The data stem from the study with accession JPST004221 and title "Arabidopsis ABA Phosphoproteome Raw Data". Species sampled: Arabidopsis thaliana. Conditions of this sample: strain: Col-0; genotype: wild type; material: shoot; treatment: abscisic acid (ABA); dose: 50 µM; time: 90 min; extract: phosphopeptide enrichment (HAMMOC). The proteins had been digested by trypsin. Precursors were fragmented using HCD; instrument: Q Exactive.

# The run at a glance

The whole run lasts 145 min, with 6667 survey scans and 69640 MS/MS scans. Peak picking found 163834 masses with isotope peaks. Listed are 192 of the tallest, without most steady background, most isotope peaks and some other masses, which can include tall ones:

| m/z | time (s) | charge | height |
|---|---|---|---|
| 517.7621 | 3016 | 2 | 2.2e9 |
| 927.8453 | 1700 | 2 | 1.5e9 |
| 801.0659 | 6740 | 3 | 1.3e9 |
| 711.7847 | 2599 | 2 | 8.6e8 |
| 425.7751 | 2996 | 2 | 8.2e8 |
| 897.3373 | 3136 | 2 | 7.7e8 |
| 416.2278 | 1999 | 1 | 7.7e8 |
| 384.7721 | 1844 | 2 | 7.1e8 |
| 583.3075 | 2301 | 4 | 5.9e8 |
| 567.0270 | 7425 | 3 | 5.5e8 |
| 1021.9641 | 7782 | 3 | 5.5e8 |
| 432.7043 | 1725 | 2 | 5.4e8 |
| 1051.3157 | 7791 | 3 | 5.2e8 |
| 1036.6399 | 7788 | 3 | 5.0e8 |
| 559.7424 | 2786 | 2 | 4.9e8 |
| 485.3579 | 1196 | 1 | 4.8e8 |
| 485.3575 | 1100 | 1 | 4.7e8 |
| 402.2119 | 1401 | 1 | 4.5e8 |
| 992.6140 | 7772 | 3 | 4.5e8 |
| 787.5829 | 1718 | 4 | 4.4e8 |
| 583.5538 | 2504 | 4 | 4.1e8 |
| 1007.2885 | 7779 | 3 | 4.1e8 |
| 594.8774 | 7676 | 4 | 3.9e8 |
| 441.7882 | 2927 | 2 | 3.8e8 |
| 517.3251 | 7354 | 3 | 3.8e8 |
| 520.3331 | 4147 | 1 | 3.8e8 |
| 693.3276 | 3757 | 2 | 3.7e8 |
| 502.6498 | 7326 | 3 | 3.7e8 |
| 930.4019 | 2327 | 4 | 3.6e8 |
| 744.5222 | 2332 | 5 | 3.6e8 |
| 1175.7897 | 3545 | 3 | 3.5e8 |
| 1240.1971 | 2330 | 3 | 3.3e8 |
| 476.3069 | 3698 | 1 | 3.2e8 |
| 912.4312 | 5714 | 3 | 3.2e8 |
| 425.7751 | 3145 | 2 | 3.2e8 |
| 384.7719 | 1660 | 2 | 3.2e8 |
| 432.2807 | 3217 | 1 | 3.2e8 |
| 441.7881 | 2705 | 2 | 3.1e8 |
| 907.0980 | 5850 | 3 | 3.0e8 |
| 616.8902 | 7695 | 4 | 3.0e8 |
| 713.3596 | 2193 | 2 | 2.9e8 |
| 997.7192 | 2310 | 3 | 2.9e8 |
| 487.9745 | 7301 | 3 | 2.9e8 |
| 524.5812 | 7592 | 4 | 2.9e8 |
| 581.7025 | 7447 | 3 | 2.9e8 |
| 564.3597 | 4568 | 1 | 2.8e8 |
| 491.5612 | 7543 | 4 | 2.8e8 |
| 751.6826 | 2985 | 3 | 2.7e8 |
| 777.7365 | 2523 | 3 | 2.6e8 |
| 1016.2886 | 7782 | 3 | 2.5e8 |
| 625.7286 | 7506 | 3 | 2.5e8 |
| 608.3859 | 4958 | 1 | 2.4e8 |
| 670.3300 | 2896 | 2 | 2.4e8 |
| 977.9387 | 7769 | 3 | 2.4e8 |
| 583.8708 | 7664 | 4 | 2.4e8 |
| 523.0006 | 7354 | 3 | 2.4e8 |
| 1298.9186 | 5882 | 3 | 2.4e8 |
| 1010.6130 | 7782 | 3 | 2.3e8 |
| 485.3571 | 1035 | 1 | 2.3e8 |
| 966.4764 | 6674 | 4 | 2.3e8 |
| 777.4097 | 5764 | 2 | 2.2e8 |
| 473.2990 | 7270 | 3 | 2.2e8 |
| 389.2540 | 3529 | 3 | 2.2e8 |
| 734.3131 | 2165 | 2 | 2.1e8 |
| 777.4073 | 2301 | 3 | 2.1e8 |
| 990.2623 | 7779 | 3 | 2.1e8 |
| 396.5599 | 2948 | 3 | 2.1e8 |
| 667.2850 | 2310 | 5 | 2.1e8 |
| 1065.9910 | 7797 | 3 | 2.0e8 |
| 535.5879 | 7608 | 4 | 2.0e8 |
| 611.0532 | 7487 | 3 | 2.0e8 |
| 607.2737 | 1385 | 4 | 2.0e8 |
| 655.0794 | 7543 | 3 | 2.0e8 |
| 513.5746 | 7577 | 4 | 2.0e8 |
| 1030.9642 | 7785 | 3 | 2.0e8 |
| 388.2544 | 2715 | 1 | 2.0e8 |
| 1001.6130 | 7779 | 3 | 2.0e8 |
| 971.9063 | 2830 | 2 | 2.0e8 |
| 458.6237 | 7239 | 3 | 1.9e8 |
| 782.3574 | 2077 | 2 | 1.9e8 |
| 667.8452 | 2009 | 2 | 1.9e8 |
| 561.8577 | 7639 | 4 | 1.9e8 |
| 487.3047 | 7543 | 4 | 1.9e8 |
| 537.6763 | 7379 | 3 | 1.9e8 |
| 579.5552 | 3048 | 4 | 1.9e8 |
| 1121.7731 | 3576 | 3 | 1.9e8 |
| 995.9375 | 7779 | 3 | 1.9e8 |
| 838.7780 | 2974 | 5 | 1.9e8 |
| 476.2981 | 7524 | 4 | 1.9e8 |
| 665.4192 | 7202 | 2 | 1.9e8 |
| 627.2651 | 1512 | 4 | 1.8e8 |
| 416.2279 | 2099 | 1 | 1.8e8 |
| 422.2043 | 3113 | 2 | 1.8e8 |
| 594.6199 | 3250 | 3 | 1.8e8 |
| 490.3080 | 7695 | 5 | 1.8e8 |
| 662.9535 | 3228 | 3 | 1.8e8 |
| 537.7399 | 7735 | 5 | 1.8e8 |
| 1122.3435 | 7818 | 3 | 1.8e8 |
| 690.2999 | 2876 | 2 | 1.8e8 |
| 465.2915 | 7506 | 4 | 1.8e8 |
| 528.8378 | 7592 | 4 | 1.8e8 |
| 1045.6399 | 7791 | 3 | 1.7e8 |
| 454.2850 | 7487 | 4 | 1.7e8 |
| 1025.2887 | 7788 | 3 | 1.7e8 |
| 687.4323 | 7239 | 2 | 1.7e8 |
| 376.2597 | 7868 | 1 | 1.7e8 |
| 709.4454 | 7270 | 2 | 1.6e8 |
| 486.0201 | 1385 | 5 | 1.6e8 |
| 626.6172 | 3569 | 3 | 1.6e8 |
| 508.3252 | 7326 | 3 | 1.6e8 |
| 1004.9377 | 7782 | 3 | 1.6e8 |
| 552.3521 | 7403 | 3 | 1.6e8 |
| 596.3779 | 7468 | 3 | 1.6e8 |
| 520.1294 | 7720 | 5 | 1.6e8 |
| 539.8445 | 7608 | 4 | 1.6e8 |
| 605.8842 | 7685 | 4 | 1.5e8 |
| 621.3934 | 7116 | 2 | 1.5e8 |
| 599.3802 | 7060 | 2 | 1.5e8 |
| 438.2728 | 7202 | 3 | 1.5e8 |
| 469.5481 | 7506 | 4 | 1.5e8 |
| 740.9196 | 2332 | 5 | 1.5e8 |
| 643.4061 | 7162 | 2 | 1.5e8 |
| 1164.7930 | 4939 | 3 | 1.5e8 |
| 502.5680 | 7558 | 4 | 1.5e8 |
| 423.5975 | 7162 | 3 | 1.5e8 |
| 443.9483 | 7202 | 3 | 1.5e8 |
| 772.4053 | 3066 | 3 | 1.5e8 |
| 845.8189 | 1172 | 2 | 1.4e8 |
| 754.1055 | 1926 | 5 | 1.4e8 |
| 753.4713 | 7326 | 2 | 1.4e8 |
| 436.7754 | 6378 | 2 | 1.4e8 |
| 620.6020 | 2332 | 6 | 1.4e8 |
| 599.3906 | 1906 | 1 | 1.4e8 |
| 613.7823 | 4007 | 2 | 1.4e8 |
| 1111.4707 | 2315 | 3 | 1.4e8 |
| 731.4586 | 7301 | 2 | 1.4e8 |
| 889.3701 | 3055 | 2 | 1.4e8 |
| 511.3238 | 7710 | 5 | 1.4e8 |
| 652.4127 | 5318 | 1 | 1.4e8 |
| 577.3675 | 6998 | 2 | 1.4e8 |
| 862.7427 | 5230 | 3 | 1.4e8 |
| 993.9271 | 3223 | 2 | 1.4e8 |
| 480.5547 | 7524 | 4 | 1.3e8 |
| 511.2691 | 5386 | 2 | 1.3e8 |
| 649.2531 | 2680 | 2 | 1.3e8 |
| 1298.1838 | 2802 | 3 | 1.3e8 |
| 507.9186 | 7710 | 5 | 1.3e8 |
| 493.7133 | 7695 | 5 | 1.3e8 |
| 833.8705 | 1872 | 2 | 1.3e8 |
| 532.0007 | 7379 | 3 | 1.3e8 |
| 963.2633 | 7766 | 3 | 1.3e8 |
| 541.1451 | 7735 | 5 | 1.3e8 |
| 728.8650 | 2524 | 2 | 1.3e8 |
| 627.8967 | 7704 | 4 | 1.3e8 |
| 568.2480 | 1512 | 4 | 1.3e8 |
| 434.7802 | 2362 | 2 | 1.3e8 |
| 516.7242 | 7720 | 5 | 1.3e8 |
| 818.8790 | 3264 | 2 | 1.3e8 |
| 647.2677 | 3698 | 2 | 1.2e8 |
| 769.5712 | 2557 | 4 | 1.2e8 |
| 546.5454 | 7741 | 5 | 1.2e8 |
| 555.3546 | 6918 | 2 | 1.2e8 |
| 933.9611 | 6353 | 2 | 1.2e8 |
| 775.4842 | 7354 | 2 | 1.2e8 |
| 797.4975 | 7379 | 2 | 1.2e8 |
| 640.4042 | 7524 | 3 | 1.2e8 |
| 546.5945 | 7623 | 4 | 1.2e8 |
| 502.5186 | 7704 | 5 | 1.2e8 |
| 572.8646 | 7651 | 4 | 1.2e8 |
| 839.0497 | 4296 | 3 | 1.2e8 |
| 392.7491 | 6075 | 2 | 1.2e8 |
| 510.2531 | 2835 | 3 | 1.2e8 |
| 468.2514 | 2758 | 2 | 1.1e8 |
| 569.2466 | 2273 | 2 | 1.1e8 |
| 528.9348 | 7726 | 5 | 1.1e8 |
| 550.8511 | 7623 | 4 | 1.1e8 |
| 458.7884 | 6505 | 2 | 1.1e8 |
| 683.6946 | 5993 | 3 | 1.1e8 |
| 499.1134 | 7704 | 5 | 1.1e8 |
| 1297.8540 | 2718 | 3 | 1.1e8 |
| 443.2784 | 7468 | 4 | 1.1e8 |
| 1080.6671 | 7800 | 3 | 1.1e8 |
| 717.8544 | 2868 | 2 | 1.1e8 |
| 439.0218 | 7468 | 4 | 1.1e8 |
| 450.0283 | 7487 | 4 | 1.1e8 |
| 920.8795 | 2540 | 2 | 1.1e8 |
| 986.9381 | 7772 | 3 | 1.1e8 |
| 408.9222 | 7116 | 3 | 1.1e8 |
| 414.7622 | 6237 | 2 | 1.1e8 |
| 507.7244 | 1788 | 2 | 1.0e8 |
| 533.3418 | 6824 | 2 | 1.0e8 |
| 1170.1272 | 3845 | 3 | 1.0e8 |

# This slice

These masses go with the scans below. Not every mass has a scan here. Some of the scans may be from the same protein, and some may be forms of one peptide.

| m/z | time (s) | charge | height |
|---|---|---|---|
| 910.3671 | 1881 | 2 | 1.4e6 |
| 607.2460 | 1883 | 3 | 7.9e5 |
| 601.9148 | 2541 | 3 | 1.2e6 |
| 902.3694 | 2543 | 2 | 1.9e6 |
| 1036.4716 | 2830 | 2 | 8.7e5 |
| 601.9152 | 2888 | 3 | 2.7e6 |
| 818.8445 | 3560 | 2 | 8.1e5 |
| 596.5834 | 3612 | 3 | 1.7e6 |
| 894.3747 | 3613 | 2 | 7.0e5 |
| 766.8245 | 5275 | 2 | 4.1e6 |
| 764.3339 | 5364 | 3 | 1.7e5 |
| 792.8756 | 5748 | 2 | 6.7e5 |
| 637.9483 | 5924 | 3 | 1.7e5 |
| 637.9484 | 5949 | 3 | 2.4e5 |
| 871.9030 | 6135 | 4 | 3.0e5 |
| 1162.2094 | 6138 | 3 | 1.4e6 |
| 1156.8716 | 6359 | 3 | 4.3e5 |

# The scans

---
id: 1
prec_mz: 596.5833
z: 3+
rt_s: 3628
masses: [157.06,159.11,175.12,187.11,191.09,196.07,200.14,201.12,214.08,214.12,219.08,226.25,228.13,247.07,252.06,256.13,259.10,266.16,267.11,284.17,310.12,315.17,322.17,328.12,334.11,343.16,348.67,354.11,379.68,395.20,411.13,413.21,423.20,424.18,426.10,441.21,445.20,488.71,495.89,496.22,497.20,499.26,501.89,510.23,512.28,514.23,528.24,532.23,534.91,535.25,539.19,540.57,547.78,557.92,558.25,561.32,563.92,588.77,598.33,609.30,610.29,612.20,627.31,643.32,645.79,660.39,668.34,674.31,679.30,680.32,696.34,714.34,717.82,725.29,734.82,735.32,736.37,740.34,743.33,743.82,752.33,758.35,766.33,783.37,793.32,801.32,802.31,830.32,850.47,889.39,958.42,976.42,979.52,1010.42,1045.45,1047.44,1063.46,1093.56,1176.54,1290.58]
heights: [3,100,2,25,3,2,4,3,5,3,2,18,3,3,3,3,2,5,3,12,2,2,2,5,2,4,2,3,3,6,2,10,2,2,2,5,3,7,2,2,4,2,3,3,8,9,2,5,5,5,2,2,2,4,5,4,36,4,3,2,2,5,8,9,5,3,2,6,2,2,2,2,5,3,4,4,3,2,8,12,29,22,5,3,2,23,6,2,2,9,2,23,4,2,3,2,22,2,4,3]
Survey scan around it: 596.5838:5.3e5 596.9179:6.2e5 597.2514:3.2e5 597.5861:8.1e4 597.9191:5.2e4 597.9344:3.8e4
Peak labels:
284.17: y2 +HK
413.21: y3 +E
512.28: y4 +V
643.32: y5 +M
322.17: y5^2
758.35: y6 +D
379.68: y6^2
889.39: y7 +M
445.20: y7^2
976.42: y8 +S
488.71: y8^2
1063.46: y9 +S
532.23: y9^2
1176.54: y10 +L
588.77: y10^2
1290.58: y11 +N
645.79: y11^2
674.31: y12^2 +G
717.82: y13^2 +S
801.32: y14^2 +S(ph)
187.11: b2 +SV
354.11: b3 +S(ph)
612.20: b6 +SGN
725.29: b7 +L
266.16: y2-H2O
395.20: y3-H2O
740.34: y6-H2O
958.42: y8-H2O
1045.45: y9-H2O
752.33: y14-H3PO4^2
256.13: b3-H3PO4
343.16: b4-H3PO4
514.23: b6-H3PO4
627.31: b7-H3PO4
714.34: b8-H3PO4
1047.44: b11-H3PO4
159.11: a2
563.92: prec-H3PO4^3
191.09: int. SM-CO
200.14: int. NL-CO
201.12: int. LS
219.08: int. SM
228.13: int. NL
247.07: int. MD
259.10: int. SGN
267.11: int. EH
315.17: int. NLS
334.11: int. SMD
411.13: int. VS(ph)SG
426.10: int. S(ph)SGN
Rank 1: SVS(ph)SGNLSSMDMVEHK
P(correct): 98%
Not ruled out: -

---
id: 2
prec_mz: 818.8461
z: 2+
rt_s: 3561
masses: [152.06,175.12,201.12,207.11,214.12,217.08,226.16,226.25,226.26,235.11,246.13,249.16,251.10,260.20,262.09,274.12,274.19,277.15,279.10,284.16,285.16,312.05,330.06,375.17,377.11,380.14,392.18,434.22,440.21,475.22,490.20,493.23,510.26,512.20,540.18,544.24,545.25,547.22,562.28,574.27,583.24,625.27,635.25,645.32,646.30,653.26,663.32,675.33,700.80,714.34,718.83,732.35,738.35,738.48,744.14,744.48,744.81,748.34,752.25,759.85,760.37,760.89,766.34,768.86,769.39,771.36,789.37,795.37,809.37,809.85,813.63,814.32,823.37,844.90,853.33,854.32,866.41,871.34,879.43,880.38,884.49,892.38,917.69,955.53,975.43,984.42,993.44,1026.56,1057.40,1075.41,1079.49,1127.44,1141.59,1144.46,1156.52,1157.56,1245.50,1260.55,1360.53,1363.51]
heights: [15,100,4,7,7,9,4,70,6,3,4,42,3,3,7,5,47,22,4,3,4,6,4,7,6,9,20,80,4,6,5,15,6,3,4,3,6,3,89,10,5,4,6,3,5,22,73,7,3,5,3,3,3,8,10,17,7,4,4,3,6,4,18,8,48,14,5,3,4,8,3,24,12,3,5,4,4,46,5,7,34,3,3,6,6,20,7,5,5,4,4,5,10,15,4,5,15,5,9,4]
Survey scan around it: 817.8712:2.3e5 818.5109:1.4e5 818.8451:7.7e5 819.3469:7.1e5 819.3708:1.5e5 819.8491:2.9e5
Peak labels:
175.12: y1 +R
274.19: y2 +V
434.22: y3 +C(cam)
562.28: y4 +Q
663.32: y5 +T
814.32: y6 +C(triox)
871.34: y7 +G
984.42: y8 +I
1144.46: y9 +C(cam)
1245.50: y10 +T
1360.53: y11 +D
277.15: b2 +IY
392.18: b3 +D
493.23: b4 +T
653.26: b5 +C(cam)
766.34: b6 +I
823.37: b7 +G
1075.41: b9 +C(triox)T
545.25: y4-NH3
645.32: y5-H2O
646.30: y5-NH3
853.33: y7-H2O
854.32: y7-NH3
1127.44: y9-NH3
475.22: b4-H2O
635.25: b5-H2O
748.34: b6-H2O
1057.40: b9-H2O
249.16: a2
625.27: a5
738.35: a6
795.37: a7
217.08: int. DT
246.13: int. C(cam)I-CO
251.10: int. YD-CO
262.09: int. TC(cam)
274.12: int. C(cam)I
279.10: int. YD
375.17: int. TC(cam)I
377.11: int. DTC(cam)
380.14: int. YDT
490.20: int. DTC(cam)I
540.18: int. YDTC(cam)
Rank 1: IYDTC(cam)IGC(triox)TQC(cam)VR
P(correct): 90%
Not ruled out: -

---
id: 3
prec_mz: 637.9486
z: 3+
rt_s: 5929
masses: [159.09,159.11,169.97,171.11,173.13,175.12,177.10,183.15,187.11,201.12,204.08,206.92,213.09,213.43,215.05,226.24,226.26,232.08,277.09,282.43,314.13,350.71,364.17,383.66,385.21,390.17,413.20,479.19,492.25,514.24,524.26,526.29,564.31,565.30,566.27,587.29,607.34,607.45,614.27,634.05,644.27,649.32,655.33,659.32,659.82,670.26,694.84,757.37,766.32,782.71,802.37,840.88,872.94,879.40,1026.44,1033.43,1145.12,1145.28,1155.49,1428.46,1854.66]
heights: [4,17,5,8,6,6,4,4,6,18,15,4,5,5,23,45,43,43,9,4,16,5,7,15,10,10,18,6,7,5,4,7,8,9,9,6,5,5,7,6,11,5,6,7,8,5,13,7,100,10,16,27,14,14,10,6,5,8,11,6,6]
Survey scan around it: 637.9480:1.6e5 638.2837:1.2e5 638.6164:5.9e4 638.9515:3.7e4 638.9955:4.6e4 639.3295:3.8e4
Peak labels:
364.17: y3 +GC(cam)K
479.19: y4 +D
766.32: y6 +PW(kyn)
383.66: y6^2
879.40: y7 +I
1026.44: y8 +M(ox)
1155.49: y9 +E
840.88: y14^2
614.27: y15^3 +C(cam)
232.08: b2 +AC(cam)
644.27: b6
1033.43: b9 +LEM(ox)
204.08: a2
314.13: int. PTD
390.17: int. LEM(ox)
413.20: int. PTDV
526.29: int. PTDVL
655.33: int. PTDVLE
159.09: imm W
Rank 1: AC(cam)PTDVLEM(ox)IPW(kyn)DGC(cam)K
P(correct): 90%
Not ruled out: -

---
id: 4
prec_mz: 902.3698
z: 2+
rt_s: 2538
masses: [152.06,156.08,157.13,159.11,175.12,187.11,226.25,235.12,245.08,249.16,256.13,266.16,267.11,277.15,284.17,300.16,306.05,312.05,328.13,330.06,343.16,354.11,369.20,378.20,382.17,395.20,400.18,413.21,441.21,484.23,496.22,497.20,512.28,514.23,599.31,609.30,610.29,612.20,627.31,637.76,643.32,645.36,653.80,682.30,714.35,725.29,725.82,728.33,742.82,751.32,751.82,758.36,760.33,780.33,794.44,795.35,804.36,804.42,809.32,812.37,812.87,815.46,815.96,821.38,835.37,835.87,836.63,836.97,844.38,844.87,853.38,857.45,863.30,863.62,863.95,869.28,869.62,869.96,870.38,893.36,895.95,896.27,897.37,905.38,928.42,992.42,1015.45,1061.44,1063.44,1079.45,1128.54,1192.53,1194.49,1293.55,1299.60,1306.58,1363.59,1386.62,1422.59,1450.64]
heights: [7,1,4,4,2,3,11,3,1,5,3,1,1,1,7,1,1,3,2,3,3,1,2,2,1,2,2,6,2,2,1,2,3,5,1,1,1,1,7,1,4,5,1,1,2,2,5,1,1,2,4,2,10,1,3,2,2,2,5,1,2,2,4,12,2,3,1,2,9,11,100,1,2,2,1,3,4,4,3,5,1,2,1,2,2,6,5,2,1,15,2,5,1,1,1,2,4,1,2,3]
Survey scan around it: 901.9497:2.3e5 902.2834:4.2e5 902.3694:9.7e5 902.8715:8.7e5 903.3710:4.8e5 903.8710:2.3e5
Compared with scan 1, this peptide measures about 16.00 Da heavier. Recurring here: scan 1's b3, b6, b7, y2, y3, y4, y5 and y6. Shifted by that mass: that scan's y7 to 905.38, y8 to 992.42, y9 to 1079.45, y10 to 1192.53, y11 to 1306.58.
Peak labels:
284.17: y2 +HK
413.21: y3 +E
512.28: y4 +V
643.32: y5 +M
758.36: y6 +D
905.38: y7 +M(ox)
992.42: y8 +S
1079.45: y9 +S
1192.53: y10 +L
1306.58: y11 +N
653.80: y11^2
1363.59: y12 +G
682.30: y12^2
1450.64: y13 +S
725.82: y13^2
809.32: y14^2 +S(ph)
187.11: b2 +SV
354.11: b3 +S(ph)
612.20: b6 +SGN
725.29: b7 +L
266.16: y2-H2O
395.20: y3-H2O
928.42: y8-CH4SO
1015.45: y9-CH4SO
1061.44: y9-H2O
1299.60: y12-CH4SO
760.33: y14-H3PO4^2
256.13: b3-H3PO4
343.16: b4-H3PO4
400.18: b5-H3PO4
514.23: b6-H3PO4
627.31: b7-H3PO4
714.35: b8-H3PO4
1063.44: b11-H3PO4
1194.49: b12-H3PO4
1293.55: b13-H3PO4
1422.59: b14-H3PO4
780.33: b15-H3PO4^2
159.11: a2
853.38: prec-H3PO4^2
893.36: prec-H2O^2
267.11: int. EH
Rank 1: SVS(ph)SGNLSSM(ox)DMVEHK
P(correct): 99%
Not ruled out: -

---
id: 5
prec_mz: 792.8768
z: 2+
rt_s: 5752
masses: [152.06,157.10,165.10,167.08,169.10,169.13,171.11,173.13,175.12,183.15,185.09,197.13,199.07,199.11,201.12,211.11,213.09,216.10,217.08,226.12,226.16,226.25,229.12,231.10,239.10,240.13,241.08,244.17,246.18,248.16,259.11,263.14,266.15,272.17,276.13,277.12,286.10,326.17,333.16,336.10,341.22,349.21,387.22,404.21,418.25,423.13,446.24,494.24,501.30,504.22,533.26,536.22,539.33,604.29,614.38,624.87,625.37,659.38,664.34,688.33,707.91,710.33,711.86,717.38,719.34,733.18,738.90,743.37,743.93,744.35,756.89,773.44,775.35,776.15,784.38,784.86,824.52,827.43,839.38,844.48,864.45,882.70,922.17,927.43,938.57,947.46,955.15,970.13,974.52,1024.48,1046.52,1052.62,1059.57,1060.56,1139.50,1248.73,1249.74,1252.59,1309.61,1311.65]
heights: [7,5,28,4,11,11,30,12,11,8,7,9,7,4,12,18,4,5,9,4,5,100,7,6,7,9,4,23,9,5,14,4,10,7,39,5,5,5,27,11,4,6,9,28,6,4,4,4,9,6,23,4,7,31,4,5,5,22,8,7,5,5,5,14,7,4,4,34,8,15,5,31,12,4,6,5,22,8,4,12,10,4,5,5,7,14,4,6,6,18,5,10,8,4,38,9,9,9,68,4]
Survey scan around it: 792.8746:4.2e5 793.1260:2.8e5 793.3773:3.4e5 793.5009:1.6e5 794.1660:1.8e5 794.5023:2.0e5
Peak labels:
246.18: y2 +VK
533.26: y5 +GDD
604.29: y6 +A
717.38: y7 +L
864.45: y8 +F
1024.48: y9 +C(cam)
1139.50: y10 +D
1252.59: y11 +L
1309.61: y12 +G
719.34: y13^2 +Q
276.13: b2 +FQ
333.16: b3 +G
446.24: b4 +L
710.33: y13-H2O^2
259.11: b2-NH3
418.25: a4
423.13: int. DC(cam)F
536.22: int. LDC(cam)F
Rank 1: FQGLDC(cam)FLAGDDVK
P(correct): 99%
Not ruled out: -

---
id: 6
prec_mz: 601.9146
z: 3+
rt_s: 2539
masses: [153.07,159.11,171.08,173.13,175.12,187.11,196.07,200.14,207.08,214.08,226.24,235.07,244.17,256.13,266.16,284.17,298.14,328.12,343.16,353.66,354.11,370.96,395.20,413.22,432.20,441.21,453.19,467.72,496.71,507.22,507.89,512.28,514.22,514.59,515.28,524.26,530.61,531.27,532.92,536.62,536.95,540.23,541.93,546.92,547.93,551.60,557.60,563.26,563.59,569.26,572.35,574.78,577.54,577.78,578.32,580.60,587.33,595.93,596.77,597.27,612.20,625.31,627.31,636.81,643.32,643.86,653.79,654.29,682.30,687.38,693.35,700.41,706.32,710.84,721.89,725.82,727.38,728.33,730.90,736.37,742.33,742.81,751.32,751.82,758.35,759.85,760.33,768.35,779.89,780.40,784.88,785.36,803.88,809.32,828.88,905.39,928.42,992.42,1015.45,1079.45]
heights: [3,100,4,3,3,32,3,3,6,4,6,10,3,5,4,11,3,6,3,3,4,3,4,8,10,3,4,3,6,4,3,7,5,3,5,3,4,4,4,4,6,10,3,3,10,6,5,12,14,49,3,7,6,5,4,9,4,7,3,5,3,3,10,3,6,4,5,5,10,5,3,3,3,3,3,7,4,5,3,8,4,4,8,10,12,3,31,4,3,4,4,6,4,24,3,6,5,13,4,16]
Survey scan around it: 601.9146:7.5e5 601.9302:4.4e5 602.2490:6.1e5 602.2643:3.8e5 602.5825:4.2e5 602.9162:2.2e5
Same neutral mass as scan 4, in a different charge state and at about the same time. The peaks in common include scan 4's y6, y7, y8, y9, y11^2, y12^2, y13^2 and y14^2.
Peak labels:
284.17: y2 +HK
413.22: y3 +E
512.28: y4 +V
643.32: y5 +M
758.35: y6 +D
905.39: y7 +M(ox)
453.19: y7^2
992.42: y8 +S
496.71: y8^2
1079.45: y9 +S
540.23: y9^2
596.77: y10^2 +L
653.79: y11^2 +N
682.30: y12^2 +G
725.82: y13^2 +S
809.32: y14^2 +S(ph)
187.11: b2 +SV
354.11: b3 +S(ph)
612.20: b6 +SGN
266.16: y2-H2O
395.20: y3-H2O
625.31: y5-H2O
928.42: y8-CH4SO
1015.45: y9-CH4SO
760.33: y14-H3PO4^2
256.13: b3-H3PO4
343.16: b4-H3PO4
514.22: b6-H3PO4
627.31: b7-H3PO4
159.11: a2
569.26: prec-H3PO4^3
207.08: int. SM(ox)-CO
235.07: int. SM(ox)
654.29: y11^2 isotope
Rank 1: SVS(ph)SGNLSSM(ox)DMVEHK
P(correct): 98%
Not ruled out: -

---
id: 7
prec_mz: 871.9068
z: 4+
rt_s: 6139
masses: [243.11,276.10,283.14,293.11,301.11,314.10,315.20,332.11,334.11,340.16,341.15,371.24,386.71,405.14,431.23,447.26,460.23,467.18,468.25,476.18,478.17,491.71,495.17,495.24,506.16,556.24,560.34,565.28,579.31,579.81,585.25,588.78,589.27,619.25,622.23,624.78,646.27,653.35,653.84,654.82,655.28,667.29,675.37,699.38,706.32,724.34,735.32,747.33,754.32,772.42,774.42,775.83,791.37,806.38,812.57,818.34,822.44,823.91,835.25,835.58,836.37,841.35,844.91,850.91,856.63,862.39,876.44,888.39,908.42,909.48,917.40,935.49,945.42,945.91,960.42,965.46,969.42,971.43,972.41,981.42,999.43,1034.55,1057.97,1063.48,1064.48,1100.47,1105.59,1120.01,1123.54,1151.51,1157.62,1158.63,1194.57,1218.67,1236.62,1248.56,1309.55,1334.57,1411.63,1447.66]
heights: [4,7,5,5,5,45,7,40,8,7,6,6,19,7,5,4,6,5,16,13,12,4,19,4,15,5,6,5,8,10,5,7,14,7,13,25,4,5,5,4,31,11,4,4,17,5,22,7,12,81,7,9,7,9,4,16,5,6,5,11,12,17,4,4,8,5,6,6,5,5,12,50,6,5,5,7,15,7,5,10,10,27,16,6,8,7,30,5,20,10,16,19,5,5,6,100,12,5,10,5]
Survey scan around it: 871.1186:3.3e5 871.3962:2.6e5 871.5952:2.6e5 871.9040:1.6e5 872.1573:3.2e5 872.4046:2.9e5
Peak labels:
447.26: y4
560.34: y5 +L
675.37: y6 +D
772.42: y7 +P
386.71: y7^2
935.49: y8 +Y
468.25: y8^2
1034.55: y9 +V
1105.59: y10 +A
1218.67: y11 +I
276.10: b3 +AGM(ox)
622.23: b6 +SC(cam)V
735.32: b7 +I
836.37: b8 +T
999.43: b9 +Y
1100.47: b10 +T
981.42: b9-H2O
301.11: int. NDA
431.23: int. AVYP
Rank 1: AGM(ox)SC(cam)VITYTSSTSDQNFNDAIAVYPDLSNVK
P(correct): 90%
Not ruled out: -

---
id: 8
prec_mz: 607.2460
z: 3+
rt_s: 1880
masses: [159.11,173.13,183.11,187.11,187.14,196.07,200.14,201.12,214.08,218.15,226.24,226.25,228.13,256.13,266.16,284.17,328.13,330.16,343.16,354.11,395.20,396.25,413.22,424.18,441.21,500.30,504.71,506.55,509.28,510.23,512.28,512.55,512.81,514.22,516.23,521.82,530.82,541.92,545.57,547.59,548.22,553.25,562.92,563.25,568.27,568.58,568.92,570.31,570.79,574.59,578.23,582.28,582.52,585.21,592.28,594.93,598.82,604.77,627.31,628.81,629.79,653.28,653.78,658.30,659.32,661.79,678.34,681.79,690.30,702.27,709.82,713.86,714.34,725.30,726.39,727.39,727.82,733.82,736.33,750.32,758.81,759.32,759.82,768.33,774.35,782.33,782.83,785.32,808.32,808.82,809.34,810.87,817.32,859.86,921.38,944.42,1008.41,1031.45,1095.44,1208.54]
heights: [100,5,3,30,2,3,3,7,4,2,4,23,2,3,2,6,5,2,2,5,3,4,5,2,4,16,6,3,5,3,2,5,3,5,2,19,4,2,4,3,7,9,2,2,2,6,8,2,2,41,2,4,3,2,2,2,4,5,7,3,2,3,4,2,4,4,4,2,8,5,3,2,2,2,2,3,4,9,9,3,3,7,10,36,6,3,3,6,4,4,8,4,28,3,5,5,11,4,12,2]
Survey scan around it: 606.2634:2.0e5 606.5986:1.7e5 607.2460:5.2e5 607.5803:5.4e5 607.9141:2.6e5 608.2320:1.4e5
Compared with scan 4, the neutral mass is about 15.99 Da heavier. Shared peaks include that scan's b2, b3, b7, y2, y3 and y4. Moved by the same mass: scan 4's y5 to 659.32, y6 to 774.35, y7 to 921.38, y8 to 1008.41, y9 to 1095.44.
Peak labels:
284.17: y2 +HK
413.22: y3 +E
512.28: y4 +V
659.32: y5 +M(ox)
330.16: y5^2
774.35: y6 +D
921.38: y7 +M(ox)
1008.41: y8 +S
504.71: y8^2
1095.44: y9 +S
548.22: y9^2
1208.54: y10 +L
604.77: y10^2
661.79: y11^2 +N
690.30: y12^2 +G
733.82: y13^2 +S
817.32: y14^2 +S(ph)
578.23: y15^3 +V
187.11: b2 +SV
354.11: b3 +S(ph)
725.30: b7
266.16: y2-H2O
395.20: y3-H2O
944.42: y8-CH4SO
1031.45: y9-CH4SO
516.23: y9-CH4SO^2
629.79: y11-CH4SO^2
653.28: y11-NH3^2
658.30: y12-CH4SO^2
681.79: y12-NH3^2
768.33: y14-H3PO4^2
785.32: y14-CH4SO^2
808.32: y14-H2O^2
256.13: b3-H3PO4
343.16: b4-H3PO4
514.22: b6-H3PO4
627.31: b7-H3PO4
714.34: b8-H3PO4
159.11: a2
574.59: prec-H3PO4^3
173.13: int. LS-CO
183.11: int. LS-H2O
200.14: int. NL-CO
201.12: int. LS
228.13: int. NL
653.78: y11-NH3^2 isotope
808.82: y14-H2O^2 isotope
Rank 1: SVS(ph)SGNLSSM(ox)DM(ox)VEHK
P(correct): 98%
Not ruled out: -

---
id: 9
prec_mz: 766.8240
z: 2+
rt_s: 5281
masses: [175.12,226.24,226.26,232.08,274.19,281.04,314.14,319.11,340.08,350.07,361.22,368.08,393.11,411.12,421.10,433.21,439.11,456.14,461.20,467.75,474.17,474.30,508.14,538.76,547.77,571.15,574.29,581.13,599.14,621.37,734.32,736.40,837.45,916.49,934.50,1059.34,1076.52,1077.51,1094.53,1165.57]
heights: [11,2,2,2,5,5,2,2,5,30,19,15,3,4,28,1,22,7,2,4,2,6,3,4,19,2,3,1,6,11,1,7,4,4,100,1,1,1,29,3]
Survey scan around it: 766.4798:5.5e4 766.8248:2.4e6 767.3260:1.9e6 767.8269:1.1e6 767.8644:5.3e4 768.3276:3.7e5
Peak labels:
175.12: y1 +R
274.19: y2 +V
361.22: y3 +S
474.30: y4 +L
621.37: y5 +F
736.40: y6 +D
837.45: y7 +T
934.50: y8 +P
467.75: y8^2
1094.53: y9 +C(cam)
547.77: y9^2
1165.57: y10 +A
281.04: b2 +C(triox)E
368.08: b3 +S
439.11: b4 +A
599.14: b5 +C(cam)
1059.34: b9
916.49: y8-H2O
1076.52: y9-H2O
1077.51: y9-NH3
538.76: y9-H2O^2
574.29: y10-H2O^2
350.07: b3-H2O
421.10: b4-H2O
581.13: b5-H2O
340.08: a3
411.12: a4
571.15: a5
232.08: int. AC(cam)
314.14: int. PTD
319.11: int. SAC(cam)
461.20: int. PTDF
474.17: int. C(cam)PTD
Rank 1: C(triox)ESAC(cam)PTDFLSVR
P(correct): 85%
Not ruled out: -

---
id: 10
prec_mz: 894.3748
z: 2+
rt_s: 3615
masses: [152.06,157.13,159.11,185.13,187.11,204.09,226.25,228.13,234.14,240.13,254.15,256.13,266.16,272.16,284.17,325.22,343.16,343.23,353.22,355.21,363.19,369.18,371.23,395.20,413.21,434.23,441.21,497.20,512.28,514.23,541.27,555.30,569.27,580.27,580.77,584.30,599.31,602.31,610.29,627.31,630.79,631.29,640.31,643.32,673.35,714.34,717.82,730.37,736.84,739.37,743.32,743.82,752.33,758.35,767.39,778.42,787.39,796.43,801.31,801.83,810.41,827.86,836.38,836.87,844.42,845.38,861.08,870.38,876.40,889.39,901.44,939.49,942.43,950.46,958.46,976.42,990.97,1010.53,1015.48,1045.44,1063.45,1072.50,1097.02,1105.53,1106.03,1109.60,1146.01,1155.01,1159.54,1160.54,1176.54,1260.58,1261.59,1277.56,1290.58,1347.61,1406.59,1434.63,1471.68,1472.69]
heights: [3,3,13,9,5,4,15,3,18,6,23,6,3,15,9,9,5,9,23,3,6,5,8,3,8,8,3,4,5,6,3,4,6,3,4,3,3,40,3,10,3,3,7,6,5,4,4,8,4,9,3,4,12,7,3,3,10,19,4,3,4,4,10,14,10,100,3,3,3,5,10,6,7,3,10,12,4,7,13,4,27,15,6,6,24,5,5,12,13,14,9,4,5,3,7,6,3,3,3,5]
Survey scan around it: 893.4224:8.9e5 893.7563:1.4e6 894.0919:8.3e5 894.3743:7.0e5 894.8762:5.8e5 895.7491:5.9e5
Same neutral mass as scan 1, at another charge and at about the same time. Shared peaks include scan 1's y5, y6, y7, y8, y9, y10, y11 and y13^2.
Peak labels:
284.17: y2 +HK
413.21: y3 +E
512.28: y4 +V
643.32: y5 +M
758.35: y6 +D
889.39: y7 +M
976.42: y8 +S
1063.45: y9 +S
1176.54: y10 +L
1290.58: y11 +N
1347.61: y12 +G
1434.63: y13 +S
717.82: y13^2
187.11: b2 +SV
266.16: y2-H2O
395.20: y3-H2O
1045.44: y9-H2O
752.33: y14-H3PO4^2
256.13: b3-H3PO4
343.16: b4-H3PO4
514.23: b6-H3PO4
627.31: b7-H3PO4
714.34: b8-H3PO4
1277.56: b13-H3PO4
1406.59: b14-H3PO4
159.11: a2
845.38: prec-H3PO4^2
Rank 1: SVS(ph)SGNLSSMDMVEHK
P(correct): 98%
Not ruled out: -

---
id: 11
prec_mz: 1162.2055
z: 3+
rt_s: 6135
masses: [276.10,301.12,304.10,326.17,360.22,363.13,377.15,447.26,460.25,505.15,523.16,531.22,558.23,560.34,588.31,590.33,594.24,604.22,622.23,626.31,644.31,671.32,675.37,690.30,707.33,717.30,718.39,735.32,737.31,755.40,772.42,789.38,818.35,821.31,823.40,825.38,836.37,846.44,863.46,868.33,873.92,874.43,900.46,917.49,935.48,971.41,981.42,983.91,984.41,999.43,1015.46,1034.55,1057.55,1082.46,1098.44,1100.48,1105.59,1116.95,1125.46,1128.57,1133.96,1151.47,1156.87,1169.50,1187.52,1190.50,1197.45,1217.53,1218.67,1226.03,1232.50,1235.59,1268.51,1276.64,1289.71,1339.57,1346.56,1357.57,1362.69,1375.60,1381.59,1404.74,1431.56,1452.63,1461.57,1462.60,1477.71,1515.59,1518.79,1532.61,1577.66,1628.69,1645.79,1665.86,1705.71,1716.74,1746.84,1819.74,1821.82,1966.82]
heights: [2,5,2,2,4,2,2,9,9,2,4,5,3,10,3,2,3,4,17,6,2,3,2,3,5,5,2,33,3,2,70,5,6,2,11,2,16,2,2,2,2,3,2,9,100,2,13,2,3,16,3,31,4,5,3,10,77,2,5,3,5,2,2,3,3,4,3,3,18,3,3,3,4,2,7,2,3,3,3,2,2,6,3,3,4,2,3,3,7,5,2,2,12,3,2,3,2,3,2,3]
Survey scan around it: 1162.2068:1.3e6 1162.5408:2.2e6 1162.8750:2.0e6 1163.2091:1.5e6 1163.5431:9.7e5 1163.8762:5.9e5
The same neutral mass as scan 7, at another charge and at about the same time. Recurring here: scan 7's y4, y5, y6, y7, y8, y9, y10 and y11.
Peak labels:
360.22: y3 +NVK
447.26: y4 +S
560.34: y5 +L
675.37: y6 +D
772.42: y7 +P
935.48: y8 +Y
1034.55: y9 +V
1105.59: y10 +A
1218.67: y11 +I
1289.71: y12 +A
1404.74: y13 +D
1518.79: y14 +N
1665.86: y15 +F
276.10: b3 +AGM(ox)
363.13: b4 +S
523.16: b5 +C(cam)
622.23: b6 +V
735.32: b7 +I
836.37: b8 +T
999.43: b9 +Y
1100.48: b10 +T
1187.52: b11 +S
1577.66: b15
1705.71: b16 +Q
1819.74: b17 +N
1966.82: b18 +F
505.15: b5-H2O
558.23: b6-CH4SO
604.22: b6-H2O
671.32: b7-CH4SO
717.30: b7-H2O
818.35: b8-H2O
981.42: b9-H2O
1082.46: b10-H2O
1169.50: b11-H2O
1357.57: b13-H2O
594.24: a6
707.33: a7
301.12: int. NDA
326.17: int. PDL
377.15: int. FND
626.31: int. PDLSNV
Rank 1: AGM(ox)SC(cam)VITYTSSTSDQNFNDAIAVYPDLSNVK
P(correct): 99%
Not ruled out: -

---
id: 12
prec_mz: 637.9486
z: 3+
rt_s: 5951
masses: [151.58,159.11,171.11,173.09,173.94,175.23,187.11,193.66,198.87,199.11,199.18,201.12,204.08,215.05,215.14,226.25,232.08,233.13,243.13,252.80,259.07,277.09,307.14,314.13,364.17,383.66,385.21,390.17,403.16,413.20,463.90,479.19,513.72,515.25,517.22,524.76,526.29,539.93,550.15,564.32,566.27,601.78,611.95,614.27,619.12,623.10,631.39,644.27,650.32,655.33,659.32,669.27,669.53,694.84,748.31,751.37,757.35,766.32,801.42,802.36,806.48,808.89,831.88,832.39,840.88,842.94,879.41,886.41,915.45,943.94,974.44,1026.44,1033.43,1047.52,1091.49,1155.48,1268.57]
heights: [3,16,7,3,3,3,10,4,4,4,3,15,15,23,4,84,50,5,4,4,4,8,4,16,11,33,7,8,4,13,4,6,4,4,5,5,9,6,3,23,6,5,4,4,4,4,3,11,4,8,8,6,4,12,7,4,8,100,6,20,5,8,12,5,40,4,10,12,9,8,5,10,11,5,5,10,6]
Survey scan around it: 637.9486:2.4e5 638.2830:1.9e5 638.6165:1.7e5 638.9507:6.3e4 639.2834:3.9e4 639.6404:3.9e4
The same precursor as scan 3 and at about the same time. Recurring here: scan 3's y3, y4, y6, y6^2, y7, y8, y9 and y14^2.
Peak labels:
307.14: y2 +C(cam)K
364.17: y3 +G
479.19: y4 +D
669.27: y5 +W(kyn)
766.32: y6 +P
383.66: y6^2
879.41: y7 +I
1026.44: y8 +M(ox)
513.72: y8^2
1155.48: y9 +E
1268.57: y10 +L
840.88: y14^2
232.08: b2 +AC(cam)
644.27: b6
757.35: b7 +L
886.41: b8 +E
1033.43: b9 +M(ox)
748.31: y6-H2O
1091.49: y9-CH4SO
808.89: y14-CH4SO^2
831.88: y14-H2O^2
204.08: a2
171.11: int. PT-CO
199.11: int. PT
215.14: int. LE-CO
243.13: int. LE
259.07: int. EM(ox)-H2O
277.09: int. EM(ox)
314.13: int. PTD
390.17: int. LEM(ox)
403.16: int. PW(kyn)D
413.20: int. PTDV
526.29: int. PTDVL
655.33: int. PTDVLE
Rank 1: AC(cam)PTDVLEM(ox)IPW(kyn)DGC(cam)K
P(correct): 90%
Not ruled out: -

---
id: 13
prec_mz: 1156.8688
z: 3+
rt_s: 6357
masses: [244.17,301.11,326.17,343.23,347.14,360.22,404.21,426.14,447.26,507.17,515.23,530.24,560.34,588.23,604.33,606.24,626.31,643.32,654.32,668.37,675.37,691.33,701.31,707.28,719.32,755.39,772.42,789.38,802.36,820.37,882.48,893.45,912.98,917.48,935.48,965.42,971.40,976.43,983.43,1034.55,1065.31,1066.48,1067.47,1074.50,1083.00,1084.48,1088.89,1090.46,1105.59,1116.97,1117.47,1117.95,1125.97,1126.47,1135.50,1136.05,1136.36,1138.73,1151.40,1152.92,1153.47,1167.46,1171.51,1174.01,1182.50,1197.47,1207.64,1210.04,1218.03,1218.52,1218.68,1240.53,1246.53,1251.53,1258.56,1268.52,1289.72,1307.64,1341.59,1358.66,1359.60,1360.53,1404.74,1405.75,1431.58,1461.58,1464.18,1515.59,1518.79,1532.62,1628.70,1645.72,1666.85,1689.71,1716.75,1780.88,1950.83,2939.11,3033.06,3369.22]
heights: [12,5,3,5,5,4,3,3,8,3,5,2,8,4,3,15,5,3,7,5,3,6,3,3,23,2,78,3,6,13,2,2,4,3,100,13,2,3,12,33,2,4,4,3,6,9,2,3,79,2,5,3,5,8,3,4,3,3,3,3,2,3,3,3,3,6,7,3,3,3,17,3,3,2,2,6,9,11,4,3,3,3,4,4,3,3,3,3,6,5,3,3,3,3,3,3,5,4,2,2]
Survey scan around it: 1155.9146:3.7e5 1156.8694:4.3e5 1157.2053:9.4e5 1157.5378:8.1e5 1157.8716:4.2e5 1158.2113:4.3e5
Relative to scan 11, the neutral mass is about 16.01 Da lighter. Recurring here: that scan's y7, y8, y9, y10, y11, y12, y13 and y14. Moved by the same mass: that scan's b6 to 606.24, b7 to 719.32, b8 to 820.37, b9 to 983.43, b10 to 1084.48.
Peak labels:
360.22: y3 +NVK
447.26: y4 +S
560.34: y5 +L
675.37: y6 +D
772.42: y7 +P
935.48: y8 +Y
1034.55: y9 +V
1105.59: y10 +A
1218.68: y11 +I
1289.72: y12 +A
1404.74: y13 +D
1518.79: y14 +N
347.14: b4
507.17: b5 +C(cam)
606.24: b6 +V
719.32: b7 +I
820.37: b8 +T
983.43: b9 +Y
1084.48: b10 +T
1171.51: b11 +S
1359.60: b13 +ST
1689.71: b16 +SDQ
1950.83: b18 +NF
755.39: y7-NH3
917.48: y8-H2O
588.23: b6-H2O
701.31: b7-H2O
802.36: b8-H2O
965.42: b9-H2O
1066.48: b10-H2O
1240.53: b12-H2O
1341.59: b13-H2O
691.33: a7
301.11: int. NDA
326.17: int. PDL
626.31: int. PDLSNV
1067.47: b10-H2O isotope
1405.75: y13 isotope
Rank 1: AGMSC(cam)VITYTSSTSDQNFNDAIAVYPDLSNVK
P(correct): 99%
Not ruled out: -

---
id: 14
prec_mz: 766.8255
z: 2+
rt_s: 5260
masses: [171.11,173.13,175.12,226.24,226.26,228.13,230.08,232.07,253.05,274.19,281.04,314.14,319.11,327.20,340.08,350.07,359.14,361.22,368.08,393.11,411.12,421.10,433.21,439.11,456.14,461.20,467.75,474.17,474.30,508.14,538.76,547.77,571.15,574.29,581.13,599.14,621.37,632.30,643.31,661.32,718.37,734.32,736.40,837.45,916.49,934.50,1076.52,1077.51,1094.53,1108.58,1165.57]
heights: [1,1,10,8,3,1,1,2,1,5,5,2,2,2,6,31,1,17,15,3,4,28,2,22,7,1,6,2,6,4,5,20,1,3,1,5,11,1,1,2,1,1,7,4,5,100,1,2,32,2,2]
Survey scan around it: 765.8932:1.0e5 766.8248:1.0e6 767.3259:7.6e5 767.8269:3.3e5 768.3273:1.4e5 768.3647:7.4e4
Same precursor as scan 9 and at about the same time. The peaks in common include that scan's y5, y6, y7, y8, y8^2, y9, y9^2 and y10.
Peak labels:
175.12: y1 +R
274.19: y2 +V
361.22: y3 +S
474.30: y4 +L
621.37: y5 +F
736.40: y6 +D
837.45: y7 +T
934.50: y8 +P
467.75: y8^2
1094.53: y9 +C(cam)
547.77: y9^2
1165.57: y10 +A
281.04: b2 +C(triox)E
368.08: b3 +S
439.11: b4 +A
599.14: b5 +C(cam)
916.49: y8-H2O
1076.52: y9-H2O
1077.51: y9-NH3
538.76: y9-H2O^2
574.29: y10-H2O^2
350.07: b3-H2O
421.10: b4-H2O
581.13: b5-H2O
253.05: a2
340.08: a3
411.12: a4
571.15: a5
232.07: int. AC(cam)
314.14: int. PTD
319.11: int. SAC(cam)
359.14: int. C(cam)PT
461.20: int. PTDF
474.17: int. C(cam)PTD
661.32: int. PTDFLS
Rank 1: C(triox)ESAC(cam)PTDFLSVR
P(correct): 85%
Not ruled out: -

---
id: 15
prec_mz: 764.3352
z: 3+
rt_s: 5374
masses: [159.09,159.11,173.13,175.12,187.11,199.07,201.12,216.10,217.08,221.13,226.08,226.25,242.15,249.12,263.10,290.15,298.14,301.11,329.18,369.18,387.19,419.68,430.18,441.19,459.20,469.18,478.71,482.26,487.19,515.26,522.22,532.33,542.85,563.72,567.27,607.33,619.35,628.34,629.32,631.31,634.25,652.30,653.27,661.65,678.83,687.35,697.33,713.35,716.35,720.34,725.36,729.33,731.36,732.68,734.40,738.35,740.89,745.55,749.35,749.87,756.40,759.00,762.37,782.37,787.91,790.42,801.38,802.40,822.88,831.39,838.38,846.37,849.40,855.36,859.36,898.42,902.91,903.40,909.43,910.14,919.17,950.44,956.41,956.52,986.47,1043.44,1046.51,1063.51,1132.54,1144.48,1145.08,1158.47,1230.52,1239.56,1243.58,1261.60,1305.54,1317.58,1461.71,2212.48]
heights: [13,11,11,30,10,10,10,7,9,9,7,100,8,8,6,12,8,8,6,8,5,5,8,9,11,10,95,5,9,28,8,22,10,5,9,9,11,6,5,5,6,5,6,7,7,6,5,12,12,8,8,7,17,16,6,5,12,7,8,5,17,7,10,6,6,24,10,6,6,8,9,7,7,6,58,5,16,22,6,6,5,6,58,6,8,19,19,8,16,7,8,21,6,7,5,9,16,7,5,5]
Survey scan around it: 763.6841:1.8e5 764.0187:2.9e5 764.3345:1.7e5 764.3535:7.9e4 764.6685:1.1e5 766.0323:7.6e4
Peak labels:
175.12: y1 +R
290.15: y2 +D
634.25: y5 +NDD
859.36: y7 +PQ
430.18: y7^2
956.41: y8 +P
478.71: y8^2
1043.44: y9 +S
522.22: y9^2
1158.47: y10 +D
1305.54: y11 +F
653.27: y11^2
902.91: y16^2
301.11: b3 +ENG
487.19: b4 +W
986.47: b9
226.08: b2-H2O
469.18: b4-H2O
855.36: b8-H2O
1317.58: b12-H2O
216.10: a2
459.20: a4
387.19: int. PTST
159.09: imm W
903.40: y16^2 isotope
Rank 1: ENGWPTSTIFDSPPQNDDDR
P(correct): 99%
Not ruled out: -

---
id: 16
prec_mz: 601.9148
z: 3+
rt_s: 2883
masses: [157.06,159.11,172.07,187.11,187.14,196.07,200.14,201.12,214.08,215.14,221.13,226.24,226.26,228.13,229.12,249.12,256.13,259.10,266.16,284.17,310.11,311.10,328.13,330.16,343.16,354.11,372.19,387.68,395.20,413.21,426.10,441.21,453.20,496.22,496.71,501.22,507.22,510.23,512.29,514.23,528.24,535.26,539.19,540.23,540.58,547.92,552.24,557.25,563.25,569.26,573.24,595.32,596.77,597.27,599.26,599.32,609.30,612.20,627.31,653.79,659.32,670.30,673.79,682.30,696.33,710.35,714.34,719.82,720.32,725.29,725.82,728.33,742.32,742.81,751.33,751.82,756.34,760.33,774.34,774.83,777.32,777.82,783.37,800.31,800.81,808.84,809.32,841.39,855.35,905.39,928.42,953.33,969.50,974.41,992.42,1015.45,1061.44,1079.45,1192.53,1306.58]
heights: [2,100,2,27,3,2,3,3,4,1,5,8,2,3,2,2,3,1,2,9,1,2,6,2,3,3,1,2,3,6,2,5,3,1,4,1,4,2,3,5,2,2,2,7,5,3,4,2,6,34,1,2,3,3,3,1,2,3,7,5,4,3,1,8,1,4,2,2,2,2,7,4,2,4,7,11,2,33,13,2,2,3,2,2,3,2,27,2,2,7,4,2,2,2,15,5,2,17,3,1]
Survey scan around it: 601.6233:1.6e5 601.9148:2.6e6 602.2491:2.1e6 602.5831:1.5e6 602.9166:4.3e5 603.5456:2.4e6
Same precursor as scan 6, but 6 min later. A modification may sit on another residue here, which would move the fragments between the two sites. The peaks in common include scan 6's y8^2, y9, y9^2, y10^2, y11^2, y12^2, y13^2 and y14^2.
Peak labels:
284.17: y2 +HK
413.21: y3 +E
512.29: y4 +V
659.32: y5 +M(ox)
330.16: y5^2
774.34: y6 +D
387.68: y6^2
905.39: y7 +M
453.20: y7^2
992.42: y8 +S
496.71: y8^2
1079.45: y9 +S
540.23: y9^2
1192.53: y10 +L
596.77: y10^2
1306.58: y11 +N
653.79: y11^2
682.30: y12^2 +G
725.82: y13^2 +S
809.32: y14^2 +S(ph)
187.11: b2 +SV
354.11: b3 +S(ph)
612.20: b6 +SGN
725.29: b7 +L
266.16: y2-H2O
395.20: y3-H2O
595.32: y5-CH4SO
710.35: y6-CH4SO
756.34: y6-H2O
841.39: y7-CH4SO
928.42: y8-CH4SO
974.41: y8-H2O
1015.45: y9-CH4SO
1061.44: y9-H2O
673.79: y12-NH3^2
760.33: y14-H3PO4^2
777.32: y14-CH4SO^2
800.31: y14-H2O^2
800.81: y14-NH3^2
256.13: b3-H3PO4
343.16: b4-H3PO4
514.23: b6-H3PO4
627.31: b7-H3PO4
714.34: b8-H3PO4
159.11: a2
569.26: prec-H3PO4^3
172.07: int. GN
200.14: int. NL-CO
201.12: int. LS
228.13: int. NL
229.12: int. VE
259.10: int. SGN
372.19: int. SGNL
426.10: int. S(ph)SGN
777.82: y14-CH4SO^2 isotope
Rank 1: SVS(ph)SGNLSSMDM(ox)VEHK
P(correct): 98%
Not ruled out: -

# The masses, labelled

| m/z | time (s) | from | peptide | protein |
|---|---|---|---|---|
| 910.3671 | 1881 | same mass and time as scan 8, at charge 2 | SVS(ph)SGNLSSM(ox)DM(ox)VEHK | CCT motif family protein (Q9SUE8) |
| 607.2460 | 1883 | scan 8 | SVS(ph)SGNLSSM(ox)DM(ox)VEHK | CCT motif family protein (Q9SUE8) |
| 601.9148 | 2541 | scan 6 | SVS(ph)SGNLSSM(ox)DMVEHK | CCT motif family protein (Q9SUE8) |
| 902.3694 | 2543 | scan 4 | SVS(ph)SGNLSSM(ox)DMVEHK | CCT motif family protein (Q9SUE8) |
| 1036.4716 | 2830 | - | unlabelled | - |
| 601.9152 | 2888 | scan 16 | SVS(ph)SGNLSSMDM(ox)VEHK | CCT motif family protein (Q9SUE8) |
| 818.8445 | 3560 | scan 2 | IYDTC(cam)IGC(triox)TQC(cam)VR | psaC |
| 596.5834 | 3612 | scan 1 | SVS(ph)SGNLSSMDMVEHK | CCT motif family protein (Q9SUE8) |
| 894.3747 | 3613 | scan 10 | SVS(ph)SGNLSSMDMVEHK | CCT motif family protein (Q9SUE8) |
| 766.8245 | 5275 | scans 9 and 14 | C(triox)ESAC(cam)PTDFLSVR | psaC |
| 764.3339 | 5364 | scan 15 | ENGWPTSTIFDSPPQNDDDR | At4g39970 |
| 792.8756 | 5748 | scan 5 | FQGLDC(cam)FLAGDDVK | At4g39970 |
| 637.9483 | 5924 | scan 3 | AC(cam)PTDVLEM(ox)IPW(kyn)DGC(cam)K | psaC |
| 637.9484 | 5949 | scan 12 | AC(cam)PTDVLEM(ox)IPW(kyn)DGC(cam)K | psaC |
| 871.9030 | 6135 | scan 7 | AGM(ox)SC(cam)VITYTSSTSDQNFNDAIAVYPDLSNVK | At4g39970 |
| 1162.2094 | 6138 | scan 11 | AGM(ox)SC(cam)VITYTSSTSDQNFNDAIAVYPDLSNVK | At4g39970 |
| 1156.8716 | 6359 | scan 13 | AGMSC(cam)VITYTSSTSDQNFNDAIAVYPDLSNVK | At4g39970 |

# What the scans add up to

- Scans 2, 3, 9, 12 and 14: 3 peptides of Photosystem I iron-sulfur center (psaC, P62090). These scans cover residues 7-35 and 54-66 of its 81 residues.
- Scans 5, 7, 11, 13 and 15: 3 peptides of Haloacid dehalogenase-like hydrolase domain-containing protein At4g39970 (At4g39970, Q680K2). These scans cover residues 131-150, 218-231 and 270-301 of its 316 residues.